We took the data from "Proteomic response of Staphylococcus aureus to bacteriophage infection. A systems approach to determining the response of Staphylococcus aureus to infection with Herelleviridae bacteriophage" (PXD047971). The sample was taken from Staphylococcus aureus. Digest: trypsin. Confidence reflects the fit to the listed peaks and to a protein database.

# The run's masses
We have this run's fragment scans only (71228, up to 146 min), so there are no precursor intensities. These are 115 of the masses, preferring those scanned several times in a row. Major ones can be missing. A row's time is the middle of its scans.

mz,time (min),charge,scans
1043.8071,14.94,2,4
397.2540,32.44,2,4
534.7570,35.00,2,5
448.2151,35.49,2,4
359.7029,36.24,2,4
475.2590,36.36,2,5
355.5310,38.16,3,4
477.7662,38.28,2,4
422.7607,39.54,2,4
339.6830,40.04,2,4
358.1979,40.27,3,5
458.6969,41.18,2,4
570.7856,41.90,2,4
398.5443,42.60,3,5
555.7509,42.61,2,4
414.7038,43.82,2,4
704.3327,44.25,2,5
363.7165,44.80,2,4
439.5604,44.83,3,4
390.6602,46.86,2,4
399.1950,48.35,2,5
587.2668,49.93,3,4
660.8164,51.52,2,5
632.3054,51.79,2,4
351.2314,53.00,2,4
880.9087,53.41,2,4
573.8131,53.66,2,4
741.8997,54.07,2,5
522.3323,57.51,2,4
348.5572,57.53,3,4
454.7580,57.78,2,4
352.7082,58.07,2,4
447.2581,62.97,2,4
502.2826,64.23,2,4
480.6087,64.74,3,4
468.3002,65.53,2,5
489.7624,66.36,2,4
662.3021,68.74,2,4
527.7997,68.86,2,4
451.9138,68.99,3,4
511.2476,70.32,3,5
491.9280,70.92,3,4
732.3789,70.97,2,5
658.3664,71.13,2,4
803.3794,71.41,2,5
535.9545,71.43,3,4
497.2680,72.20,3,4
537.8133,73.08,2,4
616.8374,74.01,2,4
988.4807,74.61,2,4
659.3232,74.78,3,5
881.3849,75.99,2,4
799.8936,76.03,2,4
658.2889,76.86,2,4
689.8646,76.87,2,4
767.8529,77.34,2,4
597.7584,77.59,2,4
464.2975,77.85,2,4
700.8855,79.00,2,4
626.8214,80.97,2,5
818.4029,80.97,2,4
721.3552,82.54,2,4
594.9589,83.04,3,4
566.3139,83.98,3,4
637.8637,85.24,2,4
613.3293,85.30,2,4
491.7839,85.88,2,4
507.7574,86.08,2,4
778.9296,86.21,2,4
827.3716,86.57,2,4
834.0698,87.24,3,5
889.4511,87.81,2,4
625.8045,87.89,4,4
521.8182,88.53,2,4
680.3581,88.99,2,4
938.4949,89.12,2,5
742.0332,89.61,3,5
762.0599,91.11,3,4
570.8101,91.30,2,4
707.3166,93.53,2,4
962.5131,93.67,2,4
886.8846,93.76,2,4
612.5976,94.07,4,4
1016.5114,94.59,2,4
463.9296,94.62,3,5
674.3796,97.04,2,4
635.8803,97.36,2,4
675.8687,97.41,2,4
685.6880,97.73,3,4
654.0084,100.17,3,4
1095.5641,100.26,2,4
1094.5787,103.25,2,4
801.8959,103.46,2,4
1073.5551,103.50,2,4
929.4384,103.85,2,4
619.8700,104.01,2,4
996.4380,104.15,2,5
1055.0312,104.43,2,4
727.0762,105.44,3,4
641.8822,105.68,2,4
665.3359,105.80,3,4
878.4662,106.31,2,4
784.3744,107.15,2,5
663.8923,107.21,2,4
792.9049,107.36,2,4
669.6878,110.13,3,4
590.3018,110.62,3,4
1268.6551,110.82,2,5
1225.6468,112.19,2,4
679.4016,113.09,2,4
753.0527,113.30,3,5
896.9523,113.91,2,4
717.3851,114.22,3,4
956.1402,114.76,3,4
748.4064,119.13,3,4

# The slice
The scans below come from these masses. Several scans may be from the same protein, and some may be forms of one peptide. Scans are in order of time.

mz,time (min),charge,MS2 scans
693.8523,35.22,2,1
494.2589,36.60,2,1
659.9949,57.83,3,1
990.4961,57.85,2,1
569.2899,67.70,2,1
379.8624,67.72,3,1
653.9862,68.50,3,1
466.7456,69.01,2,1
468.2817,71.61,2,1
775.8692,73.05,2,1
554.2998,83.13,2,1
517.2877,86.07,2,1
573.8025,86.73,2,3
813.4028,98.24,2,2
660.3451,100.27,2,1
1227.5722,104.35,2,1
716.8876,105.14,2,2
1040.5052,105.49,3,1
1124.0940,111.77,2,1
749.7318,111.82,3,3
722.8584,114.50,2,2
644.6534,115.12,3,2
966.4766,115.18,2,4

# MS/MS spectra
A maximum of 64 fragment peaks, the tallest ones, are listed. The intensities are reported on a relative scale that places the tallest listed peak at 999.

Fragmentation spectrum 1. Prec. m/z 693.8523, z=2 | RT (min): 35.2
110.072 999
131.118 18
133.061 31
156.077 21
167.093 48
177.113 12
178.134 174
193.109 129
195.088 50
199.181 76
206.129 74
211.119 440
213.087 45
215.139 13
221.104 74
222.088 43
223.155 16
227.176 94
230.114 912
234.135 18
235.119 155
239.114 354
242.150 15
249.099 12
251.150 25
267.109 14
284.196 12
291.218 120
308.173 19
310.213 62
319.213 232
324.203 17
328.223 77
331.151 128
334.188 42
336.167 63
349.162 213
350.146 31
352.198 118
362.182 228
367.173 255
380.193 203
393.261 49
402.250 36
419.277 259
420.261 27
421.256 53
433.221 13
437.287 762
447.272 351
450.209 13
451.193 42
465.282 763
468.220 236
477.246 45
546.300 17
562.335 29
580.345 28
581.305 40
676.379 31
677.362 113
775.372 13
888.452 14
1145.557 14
Candidate sequences:
#1 LQQELNDKENR	fairly high
Protein: Aminoacyltransferase FemB (femB, P0A0A8)
Explained peaks: 352.198 b3-H2O+; 546.300 y4+; 242.150 b2+; 888.452 y7+; 1145.557 y9+; 775.372 y6+

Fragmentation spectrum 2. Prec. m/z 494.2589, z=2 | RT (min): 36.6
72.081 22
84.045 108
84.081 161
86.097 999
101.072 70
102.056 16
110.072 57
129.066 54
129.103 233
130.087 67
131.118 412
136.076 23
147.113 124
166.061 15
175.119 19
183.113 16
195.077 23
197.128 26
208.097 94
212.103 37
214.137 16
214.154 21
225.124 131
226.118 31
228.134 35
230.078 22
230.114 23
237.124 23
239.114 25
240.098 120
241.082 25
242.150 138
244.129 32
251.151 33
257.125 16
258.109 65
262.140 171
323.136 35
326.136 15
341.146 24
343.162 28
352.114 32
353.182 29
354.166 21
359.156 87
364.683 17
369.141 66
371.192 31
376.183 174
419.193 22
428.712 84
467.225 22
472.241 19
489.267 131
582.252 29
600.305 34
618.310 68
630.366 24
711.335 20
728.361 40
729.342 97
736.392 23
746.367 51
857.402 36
Against scan 1, this peptide measures about 399.19 Da lighter. The peaks in common include scan 1's b2+. Shifted by that mass: scan 1's y4+ to 147.113 (y1+ here), y6+ to 376.183 (y3+ here), y7+ to 489.267 (y4+ here), y9+ to 746.367 (y6+ here).
Candidate sequences:
#1 LQQELNDK	high
Protein: Aminoacyltransferase FemB (femB, P0A0A8)
Explained peaks: 86.097 imm. L/I; 129.103 y1-H2O+; 376.183 y3+; 262.140 y2+; 84.081 imm. K-NH3; 242.150 b2+; 225.124 b2-NH3+; 489.267 y4+; 147.113 y1+; 240.098 int. QE-H2O; 84.045 imm. E-H2O; 729.342 y6-NH3+; 359.156 y3-NH3+; 428.712 y7-H2O++; 101.072 imm. Q; 618.310 y5+; 130.087 y1-NH3+; 258.109 int. QE; 746.367 y6+; 728.361 y6-H2O+; 857.402 y7-NH3+; 228.134 int. LN; 600.305 y5-H2O+; 244.129 y2-H2O+; 371.192 int. QEL; 353.182 b3-NH3+; 343.162 int. LND; 230.114 int. QE-CO; 230.078 int. ND; 214.154 a2+; 472.241 y4-NH3+; 364.683 y6-H2O++; 257.125 int. QQ; 102.056 imm. E

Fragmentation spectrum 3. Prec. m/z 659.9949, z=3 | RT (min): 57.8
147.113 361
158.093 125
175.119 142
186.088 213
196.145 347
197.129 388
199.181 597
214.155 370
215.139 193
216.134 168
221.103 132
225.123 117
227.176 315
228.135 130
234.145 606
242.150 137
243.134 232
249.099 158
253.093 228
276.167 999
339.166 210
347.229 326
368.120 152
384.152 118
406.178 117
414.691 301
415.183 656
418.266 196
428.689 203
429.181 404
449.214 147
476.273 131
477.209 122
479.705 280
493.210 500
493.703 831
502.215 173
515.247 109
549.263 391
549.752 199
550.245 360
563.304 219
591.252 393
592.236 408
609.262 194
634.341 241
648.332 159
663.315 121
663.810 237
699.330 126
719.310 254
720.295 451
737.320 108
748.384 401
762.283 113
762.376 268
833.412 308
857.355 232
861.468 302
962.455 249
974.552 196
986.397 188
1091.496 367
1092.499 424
Candidate sequences:
#1 QIDHDQHELLNASELSK selected as M+1	high
Protein: Aminoacyltransferase FemB (femB, P0A0A8)
Explained peaks: 493.703 b8-NH3++; 234.145 y2+; 199.181 int. LL-CO; 493.210 b8-H2O++; 720.295 b6-NH3+; 592.236 b5-NH3+; 429.181 b7-NH3++; 748.384 y7+; 591.252 b5-H2O+; 214.155 a2+; 147.113 y1+; 550.245 b9-NH3++; 347.229 y3+; 227.176 int. LL; 861.468 y8+; 719.310 b6-H2O+; 634.341 y6+; 663.810 b11-NH3++; 243.134 int. EL; 857.355 b7-NH3+; 253.093 int. DH; 563.304 y5+; 186.088 int. NA; 339.166 b3-H2O+; 428.689 b7-H2O++; 549.752 b9-H2O++; 974.552 y9+; 609.262 b5+; 215.139 int. EL-CO; 986.397 b8-NH3+; 502.215 b8++; 216.134 y2-H2O+; 368.120 int. DHD; 242.150 b2+; 476.273 y4+; 228.135 int. LN; 699.330 b12-NH3++; 158.093 int. NA-CO; 477.209 b4-NH3+; 663.315 b11-H2O++; 225.123 b2-NH3+; 737.320 b6+

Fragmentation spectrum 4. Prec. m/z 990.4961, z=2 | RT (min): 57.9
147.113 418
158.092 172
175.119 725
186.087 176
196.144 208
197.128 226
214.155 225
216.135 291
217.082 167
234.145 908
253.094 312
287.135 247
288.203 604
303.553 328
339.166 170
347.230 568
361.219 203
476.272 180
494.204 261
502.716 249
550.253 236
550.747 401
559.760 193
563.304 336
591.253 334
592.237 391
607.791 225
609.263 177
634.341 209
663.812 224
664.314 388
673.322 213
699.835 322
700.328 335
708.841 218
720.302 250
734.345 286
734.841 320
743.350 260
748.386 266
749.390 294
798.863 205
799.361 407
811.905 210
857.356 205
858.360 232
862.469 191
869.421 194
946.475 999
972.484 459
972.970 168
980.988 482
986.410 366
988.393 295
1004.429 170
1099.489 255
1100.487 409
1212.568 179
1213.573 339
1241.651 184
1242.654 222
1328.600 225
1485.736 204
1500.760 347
Candidate sequences:
#1 QIDHDQHELLNASELSK selected as M+3	high
Protein: Aminoacyltransferase FemB (femB, P0A0A8)
Explained peaks: 234.145 y2+; 347.230 y3+; 147.113 y1+; 1100.487 b9-NH3+ isotope; 592.237 b5-NH3+; 664.314 b11-NH3++ isotope; 1213.573 b10-NH3+ isotope; 563.304 y5+; 591.253 b5-H2O+; 749.390 y7+ isotope; 216.135 y2-H2O+; 748.386 y7+; 1099.489 b9-NH3+; 720.302 b6-NH3+; 858.360 b7-NH3+ isotope; 214.155 a2+; 663.812 b11-NH3++; 634.341 y6+; 857.356 b7-NH3+; 476.272 y4+; 1212.568 b10-NH3+; 609.263 b5+; 339.166 b3-H2O+

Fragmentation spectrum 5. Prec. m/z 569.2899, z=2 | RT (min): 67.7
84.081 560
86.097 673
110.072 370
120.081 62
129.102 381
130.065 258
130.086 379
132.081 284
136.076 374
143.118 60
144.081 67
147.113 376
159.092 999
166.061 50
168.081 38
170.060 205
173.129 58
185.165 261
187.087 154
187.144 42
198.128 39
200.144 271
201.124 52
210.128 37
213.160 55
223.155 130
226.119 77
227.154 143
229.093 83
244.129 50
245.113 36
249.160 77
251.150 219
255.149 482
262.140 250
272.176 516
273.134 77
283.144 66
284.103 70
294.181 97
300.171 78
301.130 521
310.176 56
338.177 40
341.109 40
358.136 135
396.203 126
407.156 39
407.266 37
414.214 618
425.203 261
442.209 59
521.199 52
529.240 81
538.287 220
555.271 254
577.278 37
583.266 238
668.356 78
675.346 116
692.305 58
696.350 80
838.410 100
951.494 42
Candidate sequences:
#1 WLYHLYDK	high
Protein: Aminoacyltransferase FemB (femB, P0A0A8)
Explained peaks: 159.092 imm. W; 86.097 imm. L/I; 414.214 int. LYH; 84.081 imm. K-NH3; 301.130 int. YH; 272.176 a2+; 129.102 y1-H2O+; 130.086 y1-NH3+; 147.113 y1+; 136.076 imm. Y; 110.072 imm. H; 425.203 y3+; 262.140 y2+; 538.287 y4+; 251.150 int. HL; 223.155 int. HL-CO; 675.346 y5+; 838.410 y6+; 529.240 int. HLYD; 300.171 b2+; 273.134 int. YH-CO; 244.129 y2-H2O+; 951.494 y7+; 338.177 y5++; 577.278 int. YHLY; 245.113 y2-NH3+

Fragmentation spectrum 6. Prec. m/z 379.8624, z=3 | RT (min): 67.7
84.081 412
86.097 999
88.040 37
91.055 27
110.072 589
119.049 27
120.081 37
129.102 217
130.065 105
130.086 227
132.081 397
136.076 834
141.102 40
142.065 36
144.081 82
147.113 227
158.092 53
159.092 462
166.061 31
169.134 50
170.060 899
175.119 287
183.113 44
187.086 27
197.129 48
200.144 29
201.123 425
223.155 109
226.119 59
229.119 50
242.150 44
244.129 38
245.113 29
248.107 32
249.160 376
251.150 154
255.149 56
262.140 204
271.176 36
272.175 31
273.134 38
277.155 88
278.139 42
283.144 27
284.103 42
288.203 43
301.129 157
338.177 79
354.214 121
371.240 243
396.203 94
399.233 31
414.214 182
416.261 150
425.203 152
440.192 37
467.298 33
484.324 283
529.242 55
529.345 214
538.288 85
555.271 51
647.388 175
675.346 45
The same neutral mass as scan 5, in a different charge state and at about the same time. The peaks in common include that scan's y1+, y2+, y3+, y4+, y5+ and y5++.
Candidate sequences:
#1 WLYHLYDK	fairly high
Protein: Aminoacyltransferase FemB (femB, P0A0A8)
Explained peaks: 86.097 imm. L/I; 136.076 imm. Y; 110.072 imm. H; 159.092 imm. W; 84.081 imm. K-NH3; 147.113 y1+; 130.086 y1-NH3+; 129.102 y1-H2O+; 262.140 y2+; 414.214 int. LYH; 425.203 y3+; 538.288 y4+; 338.177 y5++; 529.242 int. HLYD; 675.346 y5+; 244.129 y2-H2O+; 88.040 imm. D; 272.175 a2+; 245.113 y2-NH3+

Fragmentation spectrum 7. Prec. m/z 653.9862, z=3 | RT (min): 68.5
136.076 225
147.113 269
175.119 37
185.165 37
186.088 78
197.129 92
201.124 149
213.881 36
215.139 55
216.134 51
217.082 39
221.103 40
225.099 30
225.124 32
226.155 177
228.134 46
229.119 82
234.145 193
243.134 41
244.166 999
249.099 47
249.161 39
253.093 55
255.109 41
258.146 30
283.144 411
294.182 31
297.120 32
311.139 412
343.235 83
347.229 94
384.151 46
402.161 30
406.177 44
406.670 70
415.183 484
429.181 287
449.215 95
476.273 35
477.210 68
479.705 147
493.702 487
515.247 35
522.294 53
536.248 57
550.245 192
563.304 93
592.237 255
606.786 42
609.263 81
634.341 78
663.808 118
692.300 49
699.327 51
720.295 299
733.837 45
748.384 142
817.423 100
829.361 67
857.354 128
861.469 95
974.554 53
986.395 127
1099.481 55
Candidate sequences:
#1 [-17.0265]-QIDHDQHELLNASELSK	high
Protein: Aminoacyltransferase FemB (femB, P0A0A8)
Explained peaks: 493.702 b8++; 720.295 b6+; 429.181 b7++; 147.113 y1+; 592.237 b5+; 234.145 y2+; 550.245 b9++; 201.124 int. LS; 748.384 y7+; 857.354 b7+; 986.395 b8+; 663.808 b11++; 861.469 y8+; 449.215 a4+; 347.229 y3+; 563.304 y5+; 197.129 a2+; 229.119 int. ID; 634.341 y6+; 186.088 int. NA; 477.210 b4+; 829.361 a7+; 1099.481 b9+; 253.093 int. DH; 215.139 int. EL-CO; 974.554 y9+; 699.327 b12++; 216.134 y2-H2O+; 692.300 a6+; 228.134 int. LN; 733.837 b13-H2O++; 606.786 b10++; 243.134 int. EL; 217.082 int. SE; 476.273 y4+; 225.124 b2+; 402.161 int. NASE; 225.099 int. DH-CO

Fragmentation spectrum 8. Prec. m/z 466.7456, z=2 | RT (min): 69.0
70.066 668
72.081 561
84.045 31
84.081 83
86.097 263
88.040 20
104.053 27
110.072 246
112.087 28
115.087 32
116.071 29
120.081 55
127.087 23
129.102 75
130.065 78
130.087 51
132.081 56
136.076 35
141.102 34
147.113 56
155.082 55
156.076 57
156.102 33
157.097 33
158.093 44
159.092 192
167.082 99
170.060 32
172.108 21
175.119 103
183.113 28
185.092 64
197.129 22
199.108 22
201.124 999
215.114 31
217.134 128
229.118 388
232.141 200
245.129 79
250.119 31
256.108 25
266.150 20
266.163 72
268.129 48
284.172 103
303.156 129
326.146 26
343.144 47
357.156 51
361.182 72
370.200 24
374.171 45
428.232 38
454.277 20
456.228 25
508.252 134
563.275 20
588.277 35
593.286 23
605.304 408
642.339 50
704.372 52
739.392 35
Candidate sequences:
#1 DIVPFEGR	high
Protein: Aminoacyltransferase FemB (femB, P0A0A8)
Explained peaks: 201.124 a2+; 70.066 imm. P; 72.081 imm. V; 605.304 y5+; 229.118 b2+; 86.097 imm. L/I; 232.141 y2+; 508.252 y4+; 303.156 y5++; 217.134 int. PF-CO; 175.119 y1+; 245.129 int. PF; 361.182 y3+; 120.081 imm. F; 704.372 y6+; 374.171 int. PFE; 158.093 y1-NH3+; 588.277 y5-NH3+; 84.045 imm. E-H2O; 215.114 y2-NH3+; 112.087 imm. R-NH3; 197.129 int. VP; 88.040 a1+

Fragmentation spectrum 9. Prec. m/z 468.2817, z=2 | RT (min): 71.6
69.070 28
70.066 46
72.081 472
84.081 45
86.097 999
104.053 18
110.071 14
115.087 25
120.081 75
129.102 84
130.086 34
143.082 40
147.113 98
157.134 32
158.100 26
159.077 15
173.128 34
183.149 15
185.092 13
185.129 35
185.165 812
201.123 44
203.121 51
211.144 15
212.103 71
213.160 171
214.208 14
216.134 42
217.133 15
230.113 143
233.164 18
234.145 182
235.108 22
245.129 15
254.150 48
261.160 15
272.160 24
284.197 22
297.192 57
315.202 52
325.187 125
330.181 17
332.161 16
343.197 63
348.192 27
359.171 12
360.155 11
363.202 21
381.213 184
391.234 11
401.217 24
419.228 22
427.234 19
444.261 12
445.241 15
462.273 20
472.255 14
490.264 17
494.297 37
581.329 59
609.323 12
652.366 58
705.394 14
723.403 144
Candidate sequences:
#1 VIAASLFSK	high
Protein: Aminoacyltransferase FemB (femB, P0A0A8)
Explained peaks: 86.097 imm. L/I; 185.165 a2+; 72.081 imm. V; 381.213 y3+; 234.145 y2+; 213.160 b2+; 723.403 y7+; 230.113 int. AAS; 147.113 y1+; 129.102 y1-H2O+; 120.081 imm. F; 212.103 int. AAS-H2O; 343.197 int. IAAS; 581.329 y5+; 652.366 y6+; 254.150 int. ASL-H2O; 84.081 imm. K-NH3; 201.123 int. SL; 216.134 y2-H2O+; 143.082 int. AA; 494.297 y4+; 185.129 int. IA; 173.128 int. SL-CO; 130.086 y1-NH3+; 157.134 int. IA-CO; 348.192 int. SLF; 115.087 int. AA-CO; 272.160 int. ASL; 235.108 int. FS; 419.228 int. ASLF; 284.197 b3+; 363.202 y3-H2O+; 233.164 int. LF-CO; 330.181 int. SLF-H2O; 261.160 int. LF; 159.077 int. AS; 705.394 y7-H2O+

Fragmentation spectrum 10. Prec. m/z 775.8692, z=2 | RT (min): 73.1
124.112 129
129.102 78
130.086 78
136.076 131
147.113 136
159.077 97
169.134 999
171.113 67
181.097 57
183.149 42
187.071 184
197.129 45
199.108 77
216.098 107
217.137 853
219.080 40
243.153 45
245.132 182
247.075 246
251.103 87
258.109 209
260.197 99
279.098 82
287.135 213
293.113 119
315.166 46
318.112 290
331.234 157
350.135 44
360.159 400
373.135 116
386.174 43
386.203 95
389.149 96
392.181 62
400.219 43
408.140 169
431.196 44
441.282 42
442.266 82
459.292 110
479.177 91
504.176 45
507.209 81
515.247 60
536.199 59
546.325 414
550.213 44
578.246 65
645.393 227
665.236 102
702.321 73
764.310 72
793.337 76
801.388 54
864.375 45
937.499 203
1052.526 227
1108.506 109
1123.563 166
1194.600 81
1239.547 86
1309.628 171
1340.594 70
Candidate sequences:
#1 IPTMGSYVYYSNR	fairly high
Protein: Aminoacyltransferase FemB (femB, P0A0A8)
Explained peaks: 136.076 imm. Y; 1108.506 y9+; 1239.547 y10+; 702.321 y5+; 1340.594 y11+; 801.388 y6+; 183.149 a2+

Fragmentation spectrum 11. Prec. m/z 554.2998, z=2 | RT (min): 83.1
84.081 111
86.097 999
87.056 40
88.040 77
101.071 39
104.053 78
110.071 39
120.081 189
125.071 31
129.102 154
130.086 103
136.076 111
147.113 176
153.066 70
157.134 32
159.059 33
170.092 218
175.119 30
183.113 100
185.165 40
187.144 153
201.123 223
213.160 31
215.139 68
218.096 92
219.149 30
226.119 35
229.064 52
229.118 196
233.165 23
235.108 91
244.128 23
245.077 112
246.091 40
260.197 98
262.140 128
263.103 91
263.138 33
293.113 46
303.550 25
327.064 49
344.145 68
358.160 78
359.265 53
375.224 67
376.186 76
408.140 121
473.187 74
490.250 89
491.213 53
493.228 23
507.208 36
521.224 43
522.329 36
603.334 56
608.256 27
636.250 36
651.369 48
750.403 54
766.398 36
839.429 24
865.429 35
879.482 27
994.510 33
Candidate sequences:
#1 IDLDEYVLK	high
Protein: Aminoacyltransferase FemB (femB, P0A0A8)
Explained peaks: 86.097 imm. L/I; 201.123 a2+; 229.118 b2+; 147.113 y1+; 129.102 y1-H2O+; 408.140 int. DEY; 84.081 imm. K-NH3; 136.076 imm. Y; 130.086 y1-NH3+; 260.197 y2+; 358.160 int. LDE; 88.040 imm. D; 473.187 int. DLDE; 344.145 int. DLD; 359.265 y3+; 651.369 y5+; 521.224 int. LDEY; 507.208 int. DEYV; 766.398 y6+; 522.329 y4+; 994.510 y8+; 879.482 y7+

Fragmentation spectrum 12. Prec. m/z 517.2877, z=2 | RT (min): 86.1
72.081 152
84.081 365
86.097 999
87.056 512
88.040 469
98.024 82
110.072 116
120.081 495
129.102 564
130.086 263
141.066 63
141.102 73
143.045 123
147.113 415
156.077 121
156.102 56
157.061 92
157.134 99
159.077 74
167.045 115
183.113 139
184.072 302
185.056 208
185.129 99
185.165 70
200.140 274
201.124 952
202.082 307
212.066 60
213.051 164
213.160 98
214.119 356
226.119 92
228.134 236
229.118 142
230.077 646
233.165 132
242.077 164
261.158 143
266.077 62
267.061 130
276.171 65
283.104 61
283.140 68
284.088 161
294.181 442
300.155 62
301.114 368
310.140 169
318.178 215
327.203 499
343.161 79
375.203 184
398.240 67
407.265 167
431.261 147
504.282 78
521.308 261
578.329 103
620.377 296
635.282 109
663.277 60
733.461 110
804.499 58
Candidate sequences:
#1 NDALVNLFK	high
Protein: Aminoacyltransferase FemB (femB, P0A0A8)
Explained peaks: 86.097 imm. L/I; 230.077 b2+; 129.102 y1-H2O+; 87.056 a1+; 327.203 int. LVN; 120.081 imm. F; 88.040 imm. D; 294.181 y2+; 147.113 y1+; 301.114 b3+; 84.081 imm. K-NH3; 214.119 int. VN; 202.082 a2+; 620.377 y5+; 200.140 int. NL-CO; 130.086 y1-NH3+; 521.308 y4+; 228.134 int. NL; 375.203 int. NLF; 407.265 y3+; 213.051 b2-NH3+; 284.088 b3-NH3+; 72.081 imm. V; 261.158 y4++; 733.461 y6+; 157.134 int. AL-CO; 185.129 int. AL; 213.160 int. LV; 504.282 y4-NH3+; 185.165 int. LV-CO; 398.240 int. ALVN; 276.171 y2-H2O+; 300.155 int. DAL; 283.104 b3-H2O+; 212.066 b2-H2O+; 804.499 y7+

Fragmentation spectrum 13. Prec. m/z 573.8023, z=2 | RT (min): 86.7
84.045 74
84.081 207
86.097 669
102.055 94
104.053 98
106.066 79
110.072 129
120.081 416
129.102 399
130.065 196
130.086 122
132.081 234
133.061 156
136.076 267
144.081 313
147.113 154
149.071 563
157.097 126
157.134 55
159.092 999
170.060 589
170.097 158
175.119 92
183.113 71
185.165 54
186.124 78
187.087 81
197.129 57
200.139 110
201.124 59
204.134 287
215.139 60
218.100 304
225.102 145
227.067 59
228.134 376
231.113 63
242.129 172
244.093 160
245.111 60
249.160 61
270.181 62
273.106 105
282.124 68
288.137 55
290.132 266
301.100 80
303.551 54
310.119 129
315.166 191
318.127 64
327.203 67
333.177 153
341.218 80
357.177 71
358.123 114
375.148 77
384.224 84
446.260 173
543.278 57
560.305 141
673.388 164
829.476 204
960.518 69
Candidate sequences:
#1 WMGVLNLEGK	high
Protein: Aminoacyltransferase FemB (femB, P0A0A8)
Explained peaks: 159.092 imm. W; 86.097 imm. L/I; 129.102 y1-H2O+; 204.134 y2+; 290.132 a2+; 84.081 imm. K-NH3; 829.476 y8+; 315.166 y3-H2O+; 446.260 y4+; 673.388 y6+; 147.113 y1+; 333.177 y3+; 560.305 y5+; 130.086 y1-NH3+; 104.053 imm. M; 102.055 imm. E; 384.224 int. GVLN; 341.218 int. LNL; 186.124 y2-H2O+; 375.148 b3+; 84.045 imm. E-H2O; 357.177 int. NLE; 960.518 y9+; 327.203 int. VLN; 318.127 b2+; 270.181 int. GVL; 543.278 y5-NH3+; 288.137 int. MGV

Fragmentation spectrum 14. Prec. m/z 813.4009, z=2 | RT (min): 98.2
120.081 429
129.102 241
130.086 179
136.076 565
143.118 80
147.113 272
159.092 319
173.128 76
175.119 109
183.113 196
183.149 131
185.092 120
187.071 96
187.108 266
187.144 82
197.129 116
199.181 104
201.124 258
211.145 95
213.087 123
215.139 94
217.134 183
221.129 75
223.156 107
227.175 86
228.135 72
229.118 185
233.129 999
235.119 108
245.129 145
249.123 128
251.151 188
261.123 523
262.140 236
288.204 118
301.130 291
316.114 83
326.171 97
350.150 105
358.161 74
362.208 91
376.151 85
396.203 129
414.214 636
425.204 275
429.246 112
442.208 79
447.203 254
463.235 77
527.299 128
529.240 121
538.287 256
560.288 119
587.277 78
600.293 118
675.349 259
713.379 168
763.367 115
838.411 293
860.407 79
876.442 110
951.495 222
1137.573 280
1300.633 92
Against scan 6, the neutral mass is about 488.22 Da heavier. Shared peaks include that scan's y1+, y2+, y3+, y4+ and y5+.
Candidate sequences:
#1 LDPYWLYHLYDK	high
Protein: Aminoacyltransferase FemB (femB, P0A0A8)
Explained peaks: 414.214 int. LYH; 136.076 imm. Y; 159.092 imm. W; 838.411 y6+; 1137.573 y8+; 425.204 y3+; 147.113 y1+; 675.349 y5+; 201.124 a2+; 538.287 y4+; 447.203 int. PYW; 129.102 y1-H2O+; 262.140 y2+; 951.495 y7+; 229.118 b2+; 130.086 y1-NH3+; 527.299 int. LYHL; 529.240 int. HLYD; 560.288 y8-H2O++; 600.293 int. WLYH; 326.171 b3+; 1300.633 y9+; 376.151 int. DPY; 860.407 int. PYWLYH; 463.235 int. YWL

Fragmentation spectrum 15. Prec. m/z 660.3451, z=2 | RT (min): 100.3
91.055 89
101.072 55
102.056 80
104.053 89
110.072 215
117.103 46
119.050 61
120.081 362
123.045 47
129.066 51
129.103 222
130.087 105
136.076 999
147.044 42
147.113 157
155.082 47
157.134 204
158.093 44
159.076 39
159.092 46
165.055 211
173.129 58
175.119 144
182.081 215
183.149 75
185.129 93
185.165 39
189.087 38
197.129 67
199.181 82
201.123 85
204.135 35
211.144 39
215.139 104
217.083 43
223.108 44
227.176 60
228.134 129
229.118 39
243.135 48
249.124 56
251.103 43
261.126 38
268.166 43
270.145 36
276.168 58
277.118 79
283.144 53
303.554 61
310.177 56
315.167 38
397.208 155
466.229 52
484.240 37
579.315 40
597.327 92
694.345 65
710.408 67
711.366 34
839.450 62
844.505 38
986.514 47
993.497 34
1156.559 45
Candidate sequences:
#1 TDGPILNLASGVY	fairly high
Protein: Aminoacyltransferase FemB (femB, P0A0A8)
Explained peaks: 136.076 imm. Y; 182.081 y1+; 597.327 b6+; 694.345 b7-NH3+; 466.229 b5-H2O+; 268.166 int. GPI; 217.083 b2+; 579.315 b6-H2O+; 189.087 a2+; 315.167 int. ASGV; 484.240 b5+; 711.366 b7+

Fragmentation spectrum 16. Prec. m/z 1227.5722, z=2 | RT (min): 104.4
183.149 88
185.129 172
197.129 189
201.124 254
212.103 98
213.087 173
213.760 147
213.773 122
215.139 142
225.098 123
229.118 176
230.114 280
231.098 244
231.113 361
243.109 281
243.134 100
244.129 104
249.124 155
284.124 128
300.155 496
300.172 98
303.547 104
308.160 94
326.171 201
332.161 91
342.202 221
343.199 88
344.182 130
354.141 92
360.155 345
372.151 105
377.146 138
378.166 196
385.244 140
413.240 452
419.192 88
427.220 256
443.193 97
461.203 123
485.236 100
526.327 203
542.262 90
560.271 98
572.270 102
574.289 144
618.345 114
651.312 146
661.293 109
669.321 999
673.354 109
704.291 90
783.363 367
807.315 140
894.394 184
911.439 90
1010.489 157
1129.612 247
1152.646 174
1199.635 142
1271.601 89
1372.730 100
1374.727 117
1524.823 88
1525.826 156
Candidate sequences:
#1 FTELTVTEFDNFVQNPSLESH	high
Protein: Aminoacyltransferase FemB (femB, P0A0A8)
Explained peaks: 669.321 y6+; 783.363 y7+; 231.113 b2-H2O+; 360.155 b3-H2O+; 243.109 y2+; 427.220 int. PSLE; 326.171 int. TEL-H2O; 378.166 b3+; 894.394 y8-NH3+; 1010.489 y9+; 249.124 b2+; 651.312 y6-H2O+; 574.289 b5-H2O+; 377.146 int. FDN; 344.182 int. TEL; 225.098 y2-H2O+; 673.354 b6-H2O+; 372.151 y3+; 572.270 y5+; 485.236 y4+; 354.141 y3-H2O+; 1271.601 y11+

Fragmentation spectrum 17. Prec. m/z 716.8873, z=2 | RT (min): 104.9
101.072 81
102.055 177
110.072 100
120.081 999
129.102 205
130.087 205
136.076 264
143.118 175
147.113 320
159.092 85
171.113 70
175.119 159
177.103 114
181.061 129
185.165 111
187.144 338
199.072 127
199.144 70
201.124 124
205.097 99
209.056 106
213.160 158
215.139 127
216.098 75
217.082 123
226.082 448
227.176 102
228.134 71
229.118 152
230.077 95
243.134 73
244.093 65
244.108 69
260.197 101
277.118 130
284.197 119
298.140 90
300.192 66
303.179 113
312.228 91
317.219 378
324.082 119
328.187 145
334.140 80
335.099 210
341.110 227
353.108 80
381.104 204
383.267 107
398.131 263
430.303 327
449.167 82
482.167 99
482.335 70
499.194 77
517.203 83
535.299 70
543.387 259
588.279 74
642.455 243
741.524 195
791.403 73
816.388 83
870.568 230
Candidate sequences:
#1 ENDGFEVVLLGIK	high
Protein: Aminoacyltransferase FemB (femB, P0A0A8)
Explained peaks: 120.081 imm. F; 226.082 b2-H2O+; 317.219 y3+; 430.303 y4+; 147.113 y1+; 398.131 b4-H2O+; 543.387 y5+; 642.455 y6+; 870.568 y8+; 341.110 b3-H2O+; 129.102 y1-H2O+; 130.087 y1-NH3+; 741.524 y7+; 102.055 a1+; 143.118 int. LG-CO; 213.160 int. VL; 229.118 int. EV; 328.187 int. EVV; 277.118 int. FE; 201.124 int. EV-CO; 284.197 int. LLG; 177.103 int. GF-CO; 185.165 int. VL-CO; 383.267 int. VLLG; 227.176 int. LL; 260.197 y2+; 205.097 int. GF; 230.077 int. ND; 312.228 int. VVL; 449.167 int. DGFE; 334.140 int. GFE; 216.098 a2+; 171.113 int. LG; 199.144 int. VV; 300.192 y3-NH3+; 244.093 b2+

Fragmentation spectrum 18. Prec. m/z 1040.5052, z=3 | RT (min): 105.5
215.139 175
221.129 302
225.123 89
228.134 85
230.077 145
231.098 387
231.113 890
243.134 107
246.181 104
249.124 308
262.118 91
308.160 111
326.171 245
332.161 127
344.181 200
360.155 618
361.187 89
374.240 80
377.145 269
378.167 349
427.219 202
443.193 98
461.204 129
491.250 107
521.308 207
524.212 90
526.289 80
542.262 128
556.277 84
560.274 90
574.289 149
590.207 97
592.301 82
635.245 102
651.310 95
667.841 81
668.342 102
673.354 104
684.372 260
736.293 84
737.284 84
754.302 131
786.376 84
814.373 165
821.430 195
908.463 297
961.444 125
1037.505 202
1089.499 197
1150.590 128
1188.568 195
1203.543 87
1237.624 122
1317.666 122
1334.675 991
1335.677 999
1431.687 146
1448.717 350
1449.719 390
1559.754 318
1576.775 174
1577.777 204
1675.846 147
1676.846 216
Against scan 16, this peptide measures about 665.36 Da heavier. Recurring here: that scan's b2+ and b3+. Shifted by that mass: scan 16's y2+ to 908.463 (y7+ here), y3+ to 1037.505 (y8+ here), y4+ to 1150.590 (y9+ here), y5+ to 1237.624 (y10+ here), y6+ to 1334.675 (y11+ here).
Candidate sequences:
#1 FTELTVTEFDNFVQNPSLESHYFQVK	high
Protein: Aminoacyltransferase FemB (femB, P0A0A8)
Explained peaks: 1335.677 y11+ isotope; 1334.675 y11+; 231.113 b2-H2O+; 360.155 b3-H2O+; 1449.719 y12+ isotope; 231.098 int. TE; 1448.717 y12+; 378.167 b3+; 1559.754 y13-NH3+; 249.124 b2+; 221.129 a2+; 908.463 y7+; 377.145 int. FDN; 684.372 y5+; 326.171 int. TEL-H2O; 1676.846 y14+ isotope; 521.308 y4+; 1577.777 y13+ isotope; 1037.505 y8+; 427.219 int. PSLE; 344.181 int. TEL; 821.430 y6+; 215.139 int. LT; 1576.775 y13+; 574.289 b5-H2O+; 1675.846 y14+; 1431.687 y12-NH3+; 230.077 int. DN; 1150.590 y9+; 1237.624 y10+; 491.250 b4+; 243.134 int. EL; 246.181 y2+; 673.354 b6-H2O+; 668.342 y11++ isotope; 651.310 int. PSLESH; 262.118 int. NF; 524.212 int. FDNF; 361.187 int. NFV; 225.123 int. EL-H2O; 228.134 int. VQ; 592.301 b5+; 667.841 y11++; 374.240 y3+

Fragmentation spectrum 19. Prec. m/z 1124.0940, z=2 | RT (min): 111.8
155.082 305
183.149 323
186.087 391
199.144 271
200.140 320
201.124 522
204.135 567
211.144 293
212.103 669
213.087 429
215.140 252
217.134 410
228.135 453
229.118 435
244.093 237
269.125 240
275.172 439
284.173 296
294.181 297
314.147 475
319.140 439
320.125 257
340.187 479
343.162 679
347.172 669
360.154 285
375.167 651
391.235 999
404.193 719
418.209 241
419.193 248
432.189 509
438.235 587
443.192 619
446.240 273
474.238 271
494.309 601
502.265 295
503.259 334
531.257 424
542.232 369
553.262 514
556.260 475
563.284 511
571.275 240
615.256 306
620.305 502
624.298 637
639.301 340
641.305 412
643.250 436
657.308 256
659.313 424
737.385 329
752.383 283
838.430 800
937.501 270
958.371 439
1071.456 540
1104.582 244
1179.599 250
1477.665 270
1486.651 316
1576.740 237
Candidate sequences:
#1 GFNVQIEELIGDFYKPIHK	fairly high
Protein: Aminoacyltransferase FemB (femB, P0A0A8)
Explained peaks: 494.309 y4+; 319.140 b3+; 284.173 y2+; 1104.582 y9+; 418.209 b4+
Probable co-eluting peptide: GQQINEGDFAPDFTVLDNDLNQVTLADYAGK [z=3] - 186.087 b2+; 204.135 y2+; 275.172 y3+; 314.147 b3+; 438.235 y4+; 553.262 y5+; 624.298 y6+; 737.385 y7+; 838.430 y8+; 937.501 y9+; 1179.599 y11+

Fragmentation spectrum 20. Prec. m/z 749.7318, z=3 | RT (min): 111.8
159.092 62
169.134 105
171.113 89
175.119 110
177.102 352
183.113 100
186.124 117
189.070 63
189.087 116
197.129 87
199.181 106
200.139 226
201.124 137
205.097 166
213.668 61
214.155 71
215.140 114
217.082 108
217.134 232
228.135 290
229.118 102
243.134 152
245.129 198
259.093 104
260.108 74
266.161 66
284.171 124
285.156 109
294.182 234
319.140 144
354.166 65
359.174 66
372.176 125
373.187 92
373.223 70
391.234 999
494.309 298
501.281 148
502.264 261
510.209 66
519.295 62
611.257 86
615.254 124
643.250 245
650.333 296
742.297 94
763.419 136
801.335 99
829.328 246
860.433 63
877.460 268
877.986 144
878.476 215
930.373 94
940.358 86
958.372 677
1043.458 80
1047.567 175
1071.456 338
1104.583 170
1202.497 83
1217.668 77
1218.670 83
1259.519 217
The same neutral mass as scan 19, at another charge and at about the same time. Recurring here: scan 19's b3+, y2+, y4+ and y9+.
Candidate sequences:
#1 GFNVQIEELIGDFYKPIHK	fairly high
Protein: Aminoacyltransferase FemB (femB, P0A0A8)
Explained peaks: 177.102 a2+; 494.309 y4+; 1047.567 y8+; 1104.583 y9+; 205.097 b2+; 319.140 b3+; 284.171 y2+; 1218.670 y10+ isotope; 1217.668 y10+; 266.161 y2-H2O+
Probable co-eluting peptide: DTMTGHWEIMGLNIMQPFK [z=3] - 217.082 b2+; 294.182 y2+; 391.234 y3+; 519.295 y4+; 643.250 b6+; 650.333 y5+; 763.419 y6+; 829.328 b7+; 877.460 y7+; 958.372 b8+; 1071.456 b9+; 1202.497 b10+; 1259.519 b11+

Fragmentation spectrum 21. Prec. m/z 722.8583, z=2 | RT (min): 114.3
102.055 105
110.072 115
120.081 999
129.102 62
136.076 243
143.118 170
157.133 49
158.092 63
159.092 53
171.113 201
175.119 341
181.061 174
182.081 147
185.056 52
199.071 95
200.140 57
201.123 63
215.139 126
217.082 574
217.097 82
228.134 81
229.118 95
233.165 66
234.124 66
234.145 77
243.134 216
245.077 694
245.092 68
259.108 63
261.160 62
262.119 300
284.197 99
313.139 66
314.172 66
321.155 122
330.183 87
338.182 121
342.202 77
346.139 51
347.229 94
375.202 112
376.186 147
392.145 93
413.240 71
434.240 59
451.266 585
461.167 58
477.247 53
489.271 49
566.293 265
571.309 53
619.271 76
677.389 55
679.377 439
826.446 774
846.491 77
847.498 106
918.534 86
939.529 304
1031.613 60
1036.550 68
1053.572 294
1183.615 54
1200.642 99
Candidate sequences:
#1 DEFNLFLDLYR	high
Protein: Aminoacyltransferase FemB (femB, P0A0A8)
Explained peaks: 120.081 imm. F; 826.446 y6+; 245.077 b2+; 451.266 y3+; 217.082 a2+; 679.377 y5+; 175.119 y1+; 939.529 y7+; 262.119 int. FN; 1053.572 y8+; 566.293 y4+; 136.076 imm. Y; 376.186 int. FLD; 321.155 y2-NH3+; 338.182 y2+; 375.202 int. FNL; 102.055 imm. E; 1200.642 y9+; 229.118 int. LD; 392.145 b3+; 228.134 int. NL; 342.202 int. LDL; 619.271 b5+; 1036.550 y8-NH3+; 233.165 int. LF-CO; 234.124 int. FN-CO; 201.123 int. LD-CO; 158.092 y1-NH3+; 261.160 int. LF; 434.240 y3-NH3+; 200.140 int. NL-CO; 1183.615 y9-NH3+; 489.271 int. LFLD
Probable co-eluting peptide: AVLELAGITDILSK [z=2] - 171.113 b2+; 234.145 y2+; 284.197 b3+; 347.229 y3+; 413.240 b4+; 846.491 y8+

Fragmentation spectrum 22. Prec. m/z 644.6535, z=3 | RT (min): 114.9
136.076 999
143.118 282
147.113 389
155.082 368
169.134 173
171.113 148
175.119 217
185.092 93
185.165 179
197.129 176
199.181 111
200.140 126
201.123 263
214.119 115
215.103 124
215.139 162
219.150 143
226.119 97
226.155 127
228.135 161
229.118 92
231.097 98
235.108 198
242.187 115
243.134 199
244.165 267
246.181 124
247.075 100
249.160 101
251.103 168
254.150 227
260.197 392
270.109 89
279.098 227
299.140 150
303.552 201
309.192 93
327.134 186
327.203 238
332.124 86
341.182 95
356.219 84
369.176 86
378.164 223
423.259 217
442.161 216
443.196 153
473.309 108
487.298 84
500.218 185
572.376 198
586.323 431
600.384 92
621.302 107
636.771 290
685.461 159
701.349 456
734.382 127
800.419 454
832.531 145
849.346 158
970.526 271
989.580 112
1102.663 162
Candidate sequences:
#1 GPVMDFSDLGLVDYYLK	high
Protein: Aminoacyltransferase FemB (femB, P0A0A8)
Explained peaks: 136.076 imm. Y; 701.349 y5+; 800.419 y6+; 586.323 y4+; 260.197 y2+; 147.113 y1+; 155.082 b2+; 970.526 y8+; 254.150 b3+; 378.164 int. VDY; 423.259 y3+; 442.161 int. DYY; 500.218 b5+; 849.346 b8+; 443.196 int. PVMD; 226.155 a3+; 242.187 y2-H2O+

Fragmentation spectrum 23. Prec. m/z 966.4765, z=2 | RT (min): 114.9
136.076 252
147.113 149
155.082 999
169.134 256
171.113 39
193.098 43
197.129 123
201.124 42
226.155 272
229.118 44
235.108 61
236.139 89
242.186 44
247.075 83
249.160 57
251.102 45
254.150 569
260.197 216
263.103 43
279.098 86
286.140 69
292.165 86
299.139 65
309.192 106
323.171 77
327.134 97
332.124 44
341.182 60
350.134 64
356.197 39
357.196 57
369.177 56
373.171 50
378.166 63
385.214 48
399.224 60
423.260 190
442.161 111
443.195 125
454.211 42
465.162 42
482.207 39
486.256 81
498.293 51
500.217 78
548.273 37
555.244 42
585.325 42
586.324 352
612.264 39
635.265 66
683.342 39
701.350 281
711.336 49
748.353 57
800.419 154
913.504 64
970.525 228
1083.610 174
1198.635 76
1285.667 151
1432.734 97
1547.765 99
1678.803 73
The same neutral mass as scan 22, in a different charge state and at about the same time. Shared peaks include scan 22's b5+, y1+, y2+, y3+, y4+, y5+, y6+ and y8+.
Candidate sequences:
#1 GPVMDFSDLGLVDYYLK	high
Protein: Aminoacyltransferase FemB (femB, P0A0A8)
Explained peaks: 155.082 b2+; 254.150 b3+; 586.324 y4+; 701.350 y5+; 226.155 a3+; 169.134 int. PV-CO; 136.076 imm. Y; 970.525 y8+; 260.197 y2+; 423.260 y3+; 1083.610 y9+; 800.419 y6+; 1285.667 y11+; 147.113 y1+; 443.195 int. PVMD; 197.129 int. PV; 442.161 int. DYY; 1547.765 y13+; 327.134 int. YY; 1432.734 y12+; 236.139 b3-H2O+; 279.098 int. DY; 247.075 int. MD; 500.217 b5+; 1198.635 y10+; 1678.803 y14+; 286.140 int. DLG; 299.139 int. YY-CO; 350.134 int. DFS; 913.504 y7+; 378.166 int. VDY; 235.108 int. FS; 399.224 int. DLGL; 373.171 int. SDLG; 251.102 int. DY-CO; 229.118 int. DL; 242.186 y2-H2O+; 332.124 int. DFS-H2O; 263.103 int. DF; 465.162 int. DFSD; 201.124 int. DL-CO; 555.244 int. DYYL; 171.113 int. LG; 683.342 y5-H2O+; 482.207 b5-H2O+

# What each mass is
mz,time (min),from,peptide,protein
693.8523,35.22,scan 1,LQQELNDKENR,femB
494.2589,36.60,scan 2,LQQELNDK,femB
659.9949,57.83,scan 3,QIDHDQHELLNASELSK selected as M+1,femB
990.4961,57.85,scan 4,QIDHDQHELLNASELSK selected as M+3,femB
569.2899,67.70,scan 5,WLYHLYDK,femB
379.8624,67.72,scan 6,WLYHLYDK,femB
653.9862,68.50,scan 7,[-17.0265]-QIDHDQHELLNASELSK,femB
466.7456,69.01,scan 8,DIVPFEGR,femB
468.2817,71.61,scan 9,VIAASLFSK,femB
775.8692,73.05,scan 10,IPTMGSYVYYSNR,femB
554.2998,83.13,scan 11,IDLDEYVLK,femB
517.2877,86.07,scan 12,NDALVNLFK,femB
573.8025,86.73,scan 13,WMGVLNLEGK,femB
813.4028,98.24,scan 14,LDPYWLYHLYDK,femB
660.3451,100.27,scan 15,TDGPILNLASGVY,femB
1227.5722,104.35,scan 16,FTELTVTEFDNFVQNPSLESH,femB
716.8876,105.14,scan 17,ENDGFEVVLLGIK,femB
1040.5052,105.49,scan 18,FTELTVTEFDNFVQNPSLESHYFQVK,femB
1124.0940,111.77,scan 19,GFNVQIEELIGDFYKPIHK,femB
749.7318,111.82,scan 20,GFNVQIEELIGDFYKPIHK,femB
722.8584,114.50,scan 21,DEFNLFLDLYR,femB
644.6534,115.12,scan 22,GPVMDFSDLGLVDYYLK,femB
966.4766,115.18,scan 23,GPVMDFSDLGLVDYYLK,femB

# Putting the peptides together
- Scans 1, 2, 3, 4, 5, 6, 7, 8, 9, 10, 11, 12, 13, 14, 15, 16, 17, 18, 19, 20, 21, 22 and 23: 18 peptides of Aminoacyltransferase FemB (femB, P0A0A8). These scans cover residues 3-28, 35-47, 53-91, 107-126, 129-137, 158-167, 200-210, 244-263, 287-316 and 383-401 of its 419 residues.